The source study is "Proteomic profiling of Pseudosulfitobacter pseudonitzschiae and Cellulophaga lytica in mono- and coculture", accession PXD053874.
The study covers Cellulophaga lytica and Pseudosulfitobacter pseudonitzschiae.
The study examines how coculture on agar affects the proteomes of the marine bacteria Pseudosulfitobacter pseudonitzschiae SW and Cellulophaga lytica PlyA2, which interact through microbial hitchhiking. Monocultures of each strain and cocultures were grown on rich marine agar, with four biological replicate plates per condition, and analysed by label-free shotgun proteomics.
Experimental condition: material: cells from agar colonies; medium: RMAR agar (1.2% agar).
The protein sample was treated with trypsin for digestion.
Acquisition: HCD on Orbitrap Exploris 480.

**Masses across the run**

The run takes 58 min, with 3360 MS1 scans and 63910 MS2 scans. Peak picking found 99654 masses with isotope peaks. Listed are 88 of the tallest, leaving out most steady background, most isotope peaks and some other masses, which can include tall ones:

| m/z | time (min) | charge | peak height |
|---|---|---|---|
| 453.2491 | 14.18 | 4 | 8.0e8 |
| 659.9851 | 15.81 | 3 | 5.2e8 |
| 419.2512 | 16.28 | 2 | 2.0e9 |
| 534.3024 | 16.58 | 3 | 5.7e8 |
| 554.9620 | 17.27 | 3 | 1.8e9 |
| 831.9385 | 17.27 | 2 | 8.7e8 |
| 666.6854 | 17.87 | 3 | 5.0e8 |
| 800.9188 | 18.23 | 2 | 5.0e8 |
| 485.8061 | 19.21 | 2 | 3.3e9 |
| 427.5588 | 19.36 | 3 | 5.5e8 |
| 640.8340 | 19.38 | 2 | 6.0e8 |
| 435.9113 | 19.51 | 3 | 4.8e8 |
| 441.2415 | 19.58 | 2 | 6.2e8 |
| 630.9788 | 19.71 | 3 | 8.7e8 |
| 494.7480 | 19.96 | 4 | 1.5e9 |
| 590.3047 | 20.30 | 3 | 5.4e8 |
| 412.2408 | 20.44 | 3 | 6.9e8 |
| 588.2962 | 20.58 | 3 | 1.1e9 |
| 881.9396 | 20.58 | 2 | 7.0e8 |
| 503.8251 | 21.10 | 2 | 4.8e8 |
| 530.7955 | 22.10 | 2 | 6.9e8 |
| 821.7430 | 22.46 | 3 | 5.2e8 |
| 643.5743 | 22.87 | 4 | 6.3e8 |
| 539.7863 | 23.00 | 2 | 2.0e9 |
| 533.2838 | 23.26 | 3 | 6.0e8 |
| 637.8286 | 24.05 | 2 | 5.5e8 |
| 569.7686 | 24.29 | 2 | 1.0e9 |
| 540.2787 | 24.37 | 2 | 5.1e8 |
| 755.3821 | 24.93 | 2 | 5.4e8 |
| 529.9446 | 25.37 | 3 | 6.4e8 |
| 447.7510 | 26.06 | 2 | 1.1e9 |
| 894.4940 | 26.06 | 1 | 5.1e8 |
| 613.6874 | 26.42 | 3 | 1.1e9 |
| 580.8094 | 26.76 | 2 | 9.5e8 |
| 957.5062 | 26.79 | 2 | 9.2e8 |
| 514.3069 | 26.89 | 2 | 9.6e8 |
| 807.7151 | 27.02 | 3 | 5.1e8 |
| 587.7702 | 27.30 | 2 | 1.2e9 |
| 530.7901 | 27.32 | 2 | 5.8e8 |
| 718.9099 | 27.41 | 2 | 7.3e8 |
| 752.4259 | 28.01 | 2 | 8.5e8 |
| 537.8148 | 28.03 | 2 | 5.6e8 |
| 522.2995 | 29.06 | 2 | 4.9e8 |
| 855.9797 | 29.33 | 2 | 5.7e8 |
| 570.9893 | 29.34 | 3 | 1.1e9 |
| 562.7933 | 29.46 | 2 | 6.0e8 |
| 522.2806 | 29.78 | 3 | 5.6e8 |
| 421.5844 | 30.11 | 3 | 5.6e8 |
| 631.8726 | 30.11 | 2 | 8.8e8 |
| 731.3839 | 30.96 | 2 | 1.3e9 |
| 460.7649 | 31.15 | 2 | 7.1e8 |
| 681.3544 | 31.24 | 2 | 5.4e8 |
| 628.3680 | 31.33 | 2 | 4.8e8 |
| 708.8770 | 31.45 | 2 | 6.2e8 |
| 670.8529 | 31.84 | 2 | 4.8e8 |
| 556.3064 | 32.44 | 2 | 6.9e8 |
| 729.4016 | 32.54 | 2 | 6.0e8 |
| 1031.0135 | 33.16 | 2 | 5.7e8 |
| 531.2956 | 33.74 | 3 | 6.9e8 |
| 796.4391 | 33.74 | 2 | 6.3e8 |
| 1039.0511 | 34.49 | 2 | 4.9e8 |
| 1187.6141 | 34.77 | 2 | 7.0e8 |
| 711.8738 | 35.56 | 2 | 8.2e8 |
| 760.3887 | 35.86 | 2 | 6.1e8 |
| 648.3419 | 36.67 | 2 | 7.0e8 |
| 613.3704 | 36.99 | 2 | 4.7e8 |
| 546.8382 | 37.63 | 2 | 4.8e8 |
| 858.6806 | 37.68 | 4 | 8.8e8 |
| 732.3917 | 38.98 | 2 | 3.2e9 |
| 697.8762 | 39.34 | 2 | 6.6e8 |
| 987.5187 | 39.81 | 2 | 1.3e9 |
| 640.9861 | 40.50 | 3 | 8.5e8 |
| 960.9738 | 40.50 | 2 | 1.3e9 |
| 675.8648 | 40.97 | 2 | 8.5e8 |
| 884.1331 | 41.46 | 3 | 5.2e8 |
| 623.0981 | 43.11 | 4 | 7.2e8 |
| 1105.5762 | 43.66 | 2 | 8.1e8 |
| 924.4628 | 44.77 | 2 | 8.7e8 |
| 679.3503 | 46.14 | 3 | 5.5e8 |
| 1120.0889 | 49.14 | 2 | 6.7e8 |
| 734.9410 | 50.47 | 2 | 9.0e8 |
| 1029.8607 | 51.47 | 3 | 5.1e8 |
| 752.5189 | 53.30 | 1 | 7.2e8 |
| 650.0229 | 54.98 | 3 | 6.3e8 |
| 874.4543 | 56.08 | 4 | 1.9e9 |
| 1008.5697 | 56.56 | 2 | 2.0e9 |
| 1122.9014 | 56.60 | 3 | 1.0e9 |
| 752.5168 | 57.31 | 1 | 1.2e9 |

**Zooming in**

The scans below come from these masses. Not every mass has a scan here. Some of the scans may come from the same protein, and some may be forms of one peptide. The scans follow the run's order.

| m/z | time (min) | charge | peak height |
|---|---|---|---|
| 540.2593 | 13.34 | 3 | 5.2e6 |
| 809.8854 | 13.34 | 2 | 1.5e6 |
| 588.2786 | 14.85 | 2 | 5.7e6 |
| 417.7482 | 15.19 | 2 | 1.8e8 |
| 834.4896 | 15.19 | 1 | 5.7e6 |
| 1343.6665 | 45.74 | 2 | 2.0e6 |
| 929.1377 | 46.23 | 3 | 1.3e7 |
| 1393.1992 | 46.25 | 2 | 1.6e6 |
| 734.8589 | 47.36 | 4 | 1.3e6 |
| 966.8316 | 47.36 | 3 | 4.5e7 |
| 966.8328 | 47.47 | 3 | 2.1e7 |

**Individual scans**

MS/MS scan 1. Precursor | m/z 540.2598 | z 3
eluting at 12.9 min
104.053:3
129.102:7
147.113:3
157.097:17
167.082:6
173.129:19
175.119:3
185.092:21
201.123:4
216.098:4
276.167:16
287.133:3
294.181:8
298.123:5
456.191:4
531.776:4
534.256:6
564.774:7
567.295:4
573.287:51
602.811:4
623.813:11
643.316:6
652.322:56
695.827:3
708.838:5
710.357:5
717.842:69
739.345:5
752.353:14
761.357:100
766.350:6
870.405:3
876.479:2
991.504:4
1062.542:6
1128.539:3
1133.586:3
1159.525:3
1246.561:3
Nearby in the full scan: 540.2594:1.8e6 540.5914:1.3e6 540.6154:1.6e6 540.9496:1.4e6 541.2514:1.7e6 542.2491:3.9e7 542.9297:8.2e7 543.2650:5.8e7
Interpreted peaks: y1 = 175.119 | y2 = 276.167 | y11++ = 573.287 | y12++ = 623.813 | y13++ = 652.322 | y14++ = 717.842 | y15++ = 761.357 | b2 = 185.092 | y11-NH3 = 1128.539 | y11-NH3++ = 564.774 | y13-H2O++ = 643.316 | y14-H2O++ = 708.838 | y15-H2O++ = 752.353 | b2-H2O = 167.082 | b3-H2O = 298.123 | b5-H2O = 456.191 | a2 = 157.097 | parent-H2O+++ = 534.256 | internal TGG = 216.098 | imm(M) = 104.053
What it could be: {"PSMGTPTTGGNRGETR": "90%"}

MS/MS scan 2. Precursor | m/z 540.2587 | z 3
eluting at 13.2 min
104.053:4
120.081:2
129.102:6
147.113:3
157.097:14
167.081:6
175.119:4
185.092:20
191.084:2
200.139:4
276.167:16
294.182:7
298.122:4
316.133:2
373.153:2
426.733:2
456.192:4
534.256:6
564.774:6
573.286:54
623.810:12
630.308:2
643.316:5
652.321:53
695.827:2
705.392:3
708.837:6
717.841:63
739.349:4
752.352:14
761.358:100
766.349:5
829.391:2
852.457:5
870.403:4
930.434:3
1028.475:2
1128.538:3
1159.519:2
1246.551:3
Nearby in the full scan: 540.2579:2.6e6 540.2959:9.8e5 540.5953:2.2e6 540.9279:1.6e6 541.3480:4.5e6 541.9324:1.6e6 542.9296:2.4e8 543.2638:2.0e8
The same precursor as scan 1 and at about the same time. Recurring here: that scan's b2, y1, y2, y11++, y12++, y13++, y14++ and y15++.
Interpreted peaks: y1 = 175.119 | y2 = 276.167 | y11++ = 573.286 | y12++ = 623.810 | y13++ = 652.321 | y14++ = 717.841 | y15++ = 761.358 | b2 = 185.092 | b3 = 316.133 | b4 = 373.153 | y8-NH3 = 829.391 | y9-NH3 = 930.434 | y11-NH3 = 1128.538 | y11-NH3++ = 564.774 | y13-H2O++ = 643.316 | y14-H2O++ = 708.837 | y15-H2O++ = 752.352 | b2-H2O = 167.081 | b3-H2O = 298.122 | b5-H2O = 456.192 | a2 = 157.097 | parent-H2O+++ = 534.256 | imm(M) = 104.053
What it could be: {"PSMGTPTTGGNRGETR": "90%"}

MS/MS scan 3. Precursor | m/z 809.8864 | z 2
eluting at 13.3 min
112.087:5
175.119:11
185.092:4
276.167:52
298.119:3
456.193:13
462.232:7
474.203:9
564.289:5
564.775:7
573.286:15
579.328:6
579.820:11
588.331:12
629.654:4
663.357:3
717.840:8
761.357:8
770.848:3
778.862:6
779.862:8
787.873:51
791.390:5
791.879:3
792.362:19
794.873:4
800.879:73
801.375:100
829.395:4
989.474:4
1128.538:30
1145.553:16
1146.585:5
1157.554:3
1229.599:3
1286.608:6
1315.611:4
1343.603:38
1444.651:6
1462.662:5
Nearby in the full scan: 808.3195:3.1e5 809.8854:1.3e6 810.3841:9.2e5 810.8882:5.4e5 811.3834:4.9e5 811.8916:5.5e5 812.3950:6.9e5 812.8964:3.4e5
The same neutral mass as scan 1, in a different charge state and at about the same time. The peaks in common include scan 1's b2, y1, y2, y11++, y14++ and y15++.
Interpreted peaks: y1 = 175.119 | y2 = 276.167 | y4 = 462.232 | y11++ = 573.286 | y14++ = 717.840 | y15++ = 761.357 | b2 = 185.092 | b5 = 474.203 | b14 = 1343.603 | b15 = 1444.651 | y8-NH3 = 829.395 | y11-NH3 = 1128.538 | y11-NH3++ = 564.775 | y12-NH3 = 1229.599 | y13-NH3 = 1286.608 | b3-H2O = 298.119 | b5-H2O = 456.193 | a14 = 1315.611 | parent-H2O++ = 800.879 | parent-NH3++ = 801.375 | imm(R-NH3) = 112.087
What it could be: {"PSMGTPTTGGNRGETR": "90%"}

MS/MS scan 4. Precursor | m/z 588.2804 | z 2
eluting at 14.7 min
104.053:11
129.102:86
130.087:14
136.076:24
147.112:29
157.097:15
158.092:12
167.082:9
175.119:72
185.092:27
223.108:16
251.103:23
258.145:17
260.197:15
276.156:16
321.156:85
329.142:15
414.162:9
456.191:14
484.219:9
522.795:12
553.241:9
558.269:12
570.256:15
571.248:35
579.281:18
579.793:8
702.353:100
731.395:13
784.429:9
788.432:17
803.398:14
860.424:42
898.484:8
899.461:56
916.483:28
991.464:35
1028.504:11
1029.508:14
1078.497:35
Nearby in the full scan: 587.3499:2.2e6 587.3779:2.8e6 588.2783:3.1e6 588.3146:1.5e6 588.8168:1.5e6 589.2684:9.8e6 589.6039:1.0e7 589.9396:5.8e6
Interpreted peaks: y1 = 175.119 | y7 = 702.353 | y8 = 803.398 | y9 = 860.424 | y10 = 991.464 | y11 = 1078.497 | b2 = 185.092 | y1-NH3 = 158.092 | b2-H2O = 167.082 | b5-H2O = 456.191 | b6-H2O = 553.241 | a2 = 157.097 | imm(M) = 104.053
What it could be: {"PSMGTPTTGGNR": "99%"}

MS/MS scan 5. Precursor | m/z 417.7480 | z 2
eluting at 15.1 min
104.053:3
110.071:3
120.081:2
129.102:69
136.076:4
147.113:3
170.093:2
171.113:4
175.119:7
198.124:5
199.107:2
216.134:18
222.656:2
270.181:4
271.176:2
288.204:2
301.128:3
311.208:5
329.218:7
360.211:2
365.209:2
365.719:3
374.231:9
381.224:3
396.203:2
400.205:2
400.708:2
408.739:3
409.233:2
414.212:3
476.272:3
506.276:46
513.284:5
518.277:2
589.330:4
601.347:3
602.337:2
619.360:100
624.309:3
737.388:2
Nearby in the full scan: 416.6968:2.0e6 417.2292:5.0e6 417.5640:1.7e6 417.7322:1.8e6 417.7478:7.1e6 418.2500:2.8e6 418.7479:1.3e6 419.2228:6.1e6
Interpreted peaks: y1 = 175.119 | y2 = 288.204 | y4 = 506.276 | y5 = 619.360 | y6++ = 374.231 | b2 = 216.134 | b3 = 329.218 | y2-NH3 = 271.176 | y5-H2O = 601.347 | y5-NH3 = 602.337 | y6-NH3++ = 365.719 | b2-H2O = 198.124 | b2-NH3 = 199.107 | b3-H2O = 311.208 | parent-H2O++ = 408.739 | parent-NH3++ = 409.233 | imm(M) = 104.053
What it could be: {"SKLSMLR": "99%"}

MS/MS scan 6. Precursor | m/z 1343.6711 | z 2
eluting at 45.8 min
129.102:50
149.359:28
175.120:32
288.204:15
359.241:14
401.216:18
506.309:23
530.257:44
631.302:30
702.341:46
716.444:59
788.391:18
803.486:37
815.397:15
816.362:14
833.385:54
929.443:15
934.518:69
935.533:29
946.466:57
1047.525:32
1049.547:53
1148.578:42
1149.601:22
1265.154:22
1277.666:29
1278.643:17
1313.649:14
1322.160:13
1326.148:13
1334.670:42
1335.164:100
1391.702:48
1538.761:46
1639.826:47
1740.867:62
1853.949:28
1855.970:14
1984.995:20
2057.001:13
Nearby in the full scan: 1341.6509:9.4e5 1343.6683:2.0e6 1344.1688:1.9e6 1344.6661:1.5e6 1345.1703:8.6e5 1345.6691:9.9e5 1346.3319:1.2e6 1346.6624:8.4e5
Interpreted peaks: y1 = 175.120 | y2 = 288.204 | y3 = 359.241 | y4 = 506.309 | y6 = 716.444 | y7 = 803.486 | y8 = 934.518 | y9 = 1049.547 | y11 = 1277.666 | y12 = 1391.702 | y13 = 1538.761 | y14 = 1639.826 | y15 = 1740.867 | y16 = 1853.949 | y17 = 1984.995 | b4 = 401.216 | b5 = 530.257 | b6 = 631.302 | b7 = 702.341 | b8 = 833.385 | b9 = 946.466 | b10 = 1047.525 | b11 = 1148.578 | b8-NH3 = 816.362 | b9-NH3 = 929.443 | parent-H2O++ = 1334.670 | parent-NH3++ = 1335.164
What it could be: {"SAKNETAMLTTFNEVDMSPIFALR": "99%"}

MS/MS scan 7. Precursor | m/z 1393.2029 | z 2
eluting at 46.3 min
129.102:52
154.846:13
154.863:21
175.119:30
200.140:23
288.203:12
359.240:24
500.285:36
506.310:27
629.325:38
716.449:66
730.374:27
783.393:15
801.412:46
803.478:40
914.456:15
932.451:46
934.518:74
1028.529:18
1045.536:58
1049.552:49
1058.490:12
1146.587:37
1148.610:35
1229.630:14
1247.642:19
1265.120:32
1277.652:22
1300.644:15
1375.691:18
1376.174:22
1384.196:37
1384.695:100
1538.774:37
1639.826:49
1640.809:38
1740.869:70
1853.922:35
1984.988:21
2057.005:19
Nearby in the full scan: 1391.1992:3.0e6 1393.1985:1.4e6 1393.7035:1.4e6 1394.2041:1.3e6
Relative to scan 6, this peptide measures about 99.06 Da heavier. Shared peaks include that scan's y7, y8, y9, y11, y13, y14, y15 and y17. Shifted by that mass: that scan's b4 to 500.285 (b5 here), b5 to 629.325 (b6 here), b6 to 730.374 (b7 here), b7 to 801.412 (b8 here), b8 to 932.451 (b9 here).
Interpreted peaks: y1 = 175.119 | y2 = 288.203 | y3 = 359.240 | y4 = 506.310 | y6 = 716.449 | y7 = 803.478 | y8 = 934.518 | y9 = 1049.552 | y10 = 1148.610 | y11 = 1277.652 | y13 = 1538.774 | y14 = 1639.826 | y15 = 1740.869 | y17 = 1984.988 | y18++ = 1028.529 | b5 = 500.285 | b6 = 629.325 | b7 = 730.374 | b8 = 801.412 | b9 = 932.451 | b10 = 1045.536 | b11 = 1146.587 | b12 = 1247.642 | b8-H2O = 783.393 | b12-H2O = 1229.630 | parent-H2O++ = 1384.196 | parent-NH3++ = 1384.695 | internal AK = 200.140
What it could be: {"VSAKNETAMLTTFNEVDMSPIFALR": "98%"}

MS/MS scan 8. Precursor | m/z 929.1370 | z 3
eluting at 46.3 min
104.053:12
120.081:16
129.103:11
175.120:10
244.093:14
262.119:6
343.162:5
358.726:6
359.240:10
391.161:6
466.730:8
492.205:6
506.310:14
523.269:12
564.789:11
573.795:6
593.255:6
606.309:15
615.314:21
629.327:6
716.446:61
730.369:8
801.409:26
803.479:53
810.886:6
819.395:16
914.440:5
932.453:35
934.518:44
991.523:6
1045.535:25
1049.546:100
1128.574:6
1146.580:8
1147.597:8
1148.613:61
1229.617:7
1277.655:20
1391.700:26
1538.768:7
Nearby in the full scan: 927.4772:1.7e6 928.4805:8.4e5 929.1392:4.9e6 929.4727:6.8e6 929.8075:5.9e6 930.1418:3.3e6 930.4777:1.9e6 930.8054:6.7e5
The same neutral mass as scan 7, at another charge and at about the same time. Shared peaks include that scan's y4, y6, y7, y8, y9, y10, y11 and y13.
Interpreted peaks: y1 = 175.120 | y3 = 359.240 | y4 = 506.310 | y6 = 716.446 | y6++ = 358.726 | y7 = 803.479 | y8 = 934.518 | y9 = 1049.546 | y10 = 1148.613 | y11 = 1277.655 | y12 = 1391.700 | y13 = 1538.768 | b6 = 629.327 | b7 = 730.369 | b8 = 801.409 | b9 = 932.453 | b9++ = 466.730 | b10 = 1045.535 | b10++ = 523.269 | b11 = 1146.580 | b11++ = 573.795 | b15++ = 819.395 | b9-H2O = 914.440 | b11-H2O = 1128.574 | b11-H2O++ = 564.789 | b12-H2O = 1229.617 | b12-H2O++ = 615.314 | b15-NH3++ = 810.886 | internal NE = 244.093 | internal FN = 262.119 | internal NEV = 343.162 | internal FNE = 391.161 | internal TFNE = 492.205 | imm(M) = 104.053 | imm(F) = 120.081
What it could be: {"VSAKNETAMLTTFNEVDMSPIFALR": "99%"}

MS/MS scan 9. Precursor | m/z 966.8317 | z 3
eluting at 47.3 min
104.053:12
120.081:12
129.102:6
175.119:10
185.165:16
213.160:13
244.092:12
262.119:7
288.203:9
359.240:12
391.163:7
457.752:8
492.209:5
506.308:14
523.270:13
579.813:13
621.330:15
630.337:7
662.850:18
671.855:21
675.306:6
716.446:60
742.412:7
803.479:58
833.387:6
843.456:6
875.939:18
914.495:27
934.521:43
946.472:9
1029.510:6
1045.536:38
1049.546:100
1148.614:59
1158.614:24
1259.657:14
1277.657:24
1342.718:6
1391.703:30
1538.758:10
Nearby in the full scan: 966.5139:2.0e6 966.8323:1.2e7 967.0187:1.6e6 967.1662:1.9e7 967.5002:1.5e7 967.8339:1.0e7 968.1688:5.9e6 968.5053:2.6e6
Compared with scan 7, the neutral mass is about 113.08 Da heavier. Recurring here: scan 7's y4, y6, y7, y8, y9, y10, y11 and y13. Moved by the same mass: scan 7's b6 to 742.412 (b7 here), b7 to 843.456 (b8 here), b8 to 914.495 (b9 here), b9 to 1045.536 (b10 here), b10 to 1158.614 (b11 here).
Interpreted peaks: y1 = 175.119 | y2 = 288.203 | y3 = 359.240 | y4 = 506.308 | y6 = 716.446 | y7 = 803.479 | y8 = 934.521 | y9 = 1049.546 | y10 = 1148.614 | y11 = 1277.657 | y12 = 1391.703 | y13 = 1538.758 | b2 = 213.160 | b7 = 742.412 | b8 = 843.456 | b9 = 914.495 | b9++ = 457.752 | b10 = 1045.536 | b10++ = 523.270 | b11 = 1158.614 | b11++ = 579.813 | b12 = 1259.657 | b12++ = 630.337 | b16++ = 875.939 | b12-H2O++ = 621.330 | b13-H2O++ = 671.855 | a2 = 185.165 | internal NE = 244.092 | internal FN = 262.119 | internal FNE = 391.163 | internal TFNE = 492.209 | imm(M) = 104.053 | imm(F) = 120.081
What it could be: {"LVSAKNETAMLTTFNEVDMSPIFALR": "99%"}

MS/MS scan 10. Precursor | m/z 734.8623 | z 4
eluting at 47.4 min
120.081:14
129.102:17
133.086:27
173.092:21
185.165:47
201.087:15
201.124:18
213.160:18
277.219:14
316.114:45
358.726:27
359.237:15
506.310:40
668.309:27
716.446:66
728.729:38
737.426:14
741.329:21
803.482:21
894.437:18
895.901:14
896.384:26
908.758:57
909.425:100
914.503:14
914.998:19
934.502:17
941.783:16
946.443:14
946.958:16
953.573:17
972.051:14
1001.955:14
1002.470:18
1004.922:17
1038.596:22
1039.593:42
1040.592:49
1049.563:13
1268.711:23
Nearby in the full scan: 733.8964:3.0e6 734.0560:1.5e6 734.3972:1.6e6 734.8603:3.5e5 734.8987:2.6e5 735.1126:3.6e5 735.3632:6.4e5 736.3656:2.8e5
Interpreted peaks: y3 = 359.237 | y4 = 506.310 | y6 = 716.446 | y6++ = 358.726 | y7 = 803.482 | y8 = 934.502 | y9 = 1049.563 | y16++ = 946.443 | y24+++ = 908.758 | y25+++ = 941.783 | b2 = 213.160 | b9 = 914.503 | b18++ = 1001.955 | a2 = 185.165 | imm(F) = 120.081
What it could be: {"LVSAKNETAMLTTFNEVDMSPIFALR plus a calcium ion in place of two protons (+37.947 Da), site not determined": "40%", "something unlisted": "60%"}

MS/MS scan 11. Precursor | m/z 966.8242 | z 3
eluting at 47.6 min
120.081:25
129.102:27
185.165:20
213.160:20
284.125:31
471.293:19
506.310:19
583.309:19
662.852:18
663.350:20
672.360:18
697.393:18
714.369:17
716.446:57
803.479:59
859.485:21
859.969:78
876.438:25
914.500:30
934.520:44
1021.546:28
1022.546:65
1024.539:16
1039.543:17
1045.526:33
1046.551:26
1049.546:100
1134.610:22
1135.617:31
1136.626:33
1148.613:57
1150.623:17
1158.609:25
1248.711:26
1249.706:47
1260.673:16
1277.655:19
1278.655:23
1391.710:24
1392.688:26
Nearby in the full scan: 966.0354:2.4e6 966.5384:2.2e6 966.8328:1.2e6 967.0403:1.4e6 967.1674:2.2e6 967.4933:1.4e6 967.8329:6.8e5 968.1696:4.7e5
The same precursor as scan 9 and at about the same time. Recurring here: that scan's y4, y6, y7, y8, y9, y10, y11 and y12.
Interpreted peaks: y4 = 506.310 | y6 = 716.446 | y7 = 803.479 | y8 = 934.520 | y9 = 1049.546 | y10 = 1148.613 | y11 = 1277.655 | y12 = 1391.710 | b2 = 213.160 | b9 = 914.500 | b10 = 1045.526 | b11 = 1158.609 | a2 = 185.165 | imm(F) = 120.081 | y11 iso1 = 1278.655
What it could be: {"LVSAKNETAMLTTFNEVDMSPIFALR": "90%"}

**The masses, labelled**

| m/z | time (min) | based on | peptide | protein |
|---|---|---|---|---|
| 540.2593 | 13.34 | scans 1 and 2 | PSMGTPTTGGNRGETR | Dihydrolipoyllysine-residue succinyltransferase component of 2-oxoglutarate dehydrogenase complex (F0RC10) |
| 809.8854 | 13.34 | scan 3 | PSMGTPTTGGNRGETR | Dihydrolipoyllysine-residue succinyltransferase component of 2-oxoglutarate dehydrogenase complex (F0RC10) |
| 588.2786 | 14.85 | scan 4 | PSMGTPTTGGNR | Dihydrolipoyllysine-residue succinyltransferase component of 2-oxoglutarate dehydrogenase complex (F0RC10) |
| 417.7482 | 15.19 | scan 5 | SKLSMLR | Dihydrolipoyllysine-residue succinyltransferase component of 2-oxoglutarate dehydrogenase complex (F0RC10) |
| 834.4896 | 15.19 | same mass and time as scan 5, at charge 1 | SKLSMLR | Dihydrolipoyllysine-residue succinyltransferase component of 2-oxoglutarate dehydrogenase complex (F0RC10) |
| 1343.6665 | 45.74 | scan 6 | SAKNETAMLTTFNEVDMSPIFALR | Dihydrolipoyllysine-residue succinyltransferase component of 2-oxoglutarate dehydrogenase complex (F0RC10) |
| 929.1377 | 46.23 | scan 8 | VSAKNETAMLTTFNEVDMSPIFALR | Dihydrolipoyllysine-residue succinyltransferase component of 2-oxoglutarate dehydrogenase complex (F0RC10) |
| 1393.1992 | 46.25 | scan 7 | VSAKNETAMLTTFNEVDMSPIFALR | Dihydrolipoyllysine-residue succinyltransferase component of 2-oxoglutarate dehydrogenase complex (F0RC10) |
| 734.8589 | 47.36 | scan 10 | LVSAKNETAMLTTFNEVDMSPIFALR + a calcium ion in place of two protons (+37.947 Da) (site open) (only a guess) | Dihydrolipoyllysine-residue succinyltransferase component of 2-oxoglutarate dehydrogenase complex (F0RC10), if the peptide is right |
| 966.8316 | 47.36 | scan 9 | LVSAKNETAMLTTFNEVDMSPIFALR | Dihydrolipoyllysine-residue succinyltransferase component of 2-oxoglutarate dehydrogenase complex (F0RC10) |
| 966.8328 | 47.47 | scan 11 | LVSAKNETAMLTTFNEVDMSPIFALR | Dihydrolipoyllysine-residue succinyltransferase component of 2-oxoglutarate dehydrogenase complex (F0RC10) |

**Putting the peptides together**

- Scans 1, 2, 3, 4, 5, 6, 7, 8, 9 and 11: 6 peptides of Dihydrolipoyllysine-residue succinyltransferase component of 2-oxoglutarate dehydrogenase complex (Celly_1821, F0RC10). These scans cover residues 156-178 and 185-210 of its 406 residues. Scan 10 may belong here too.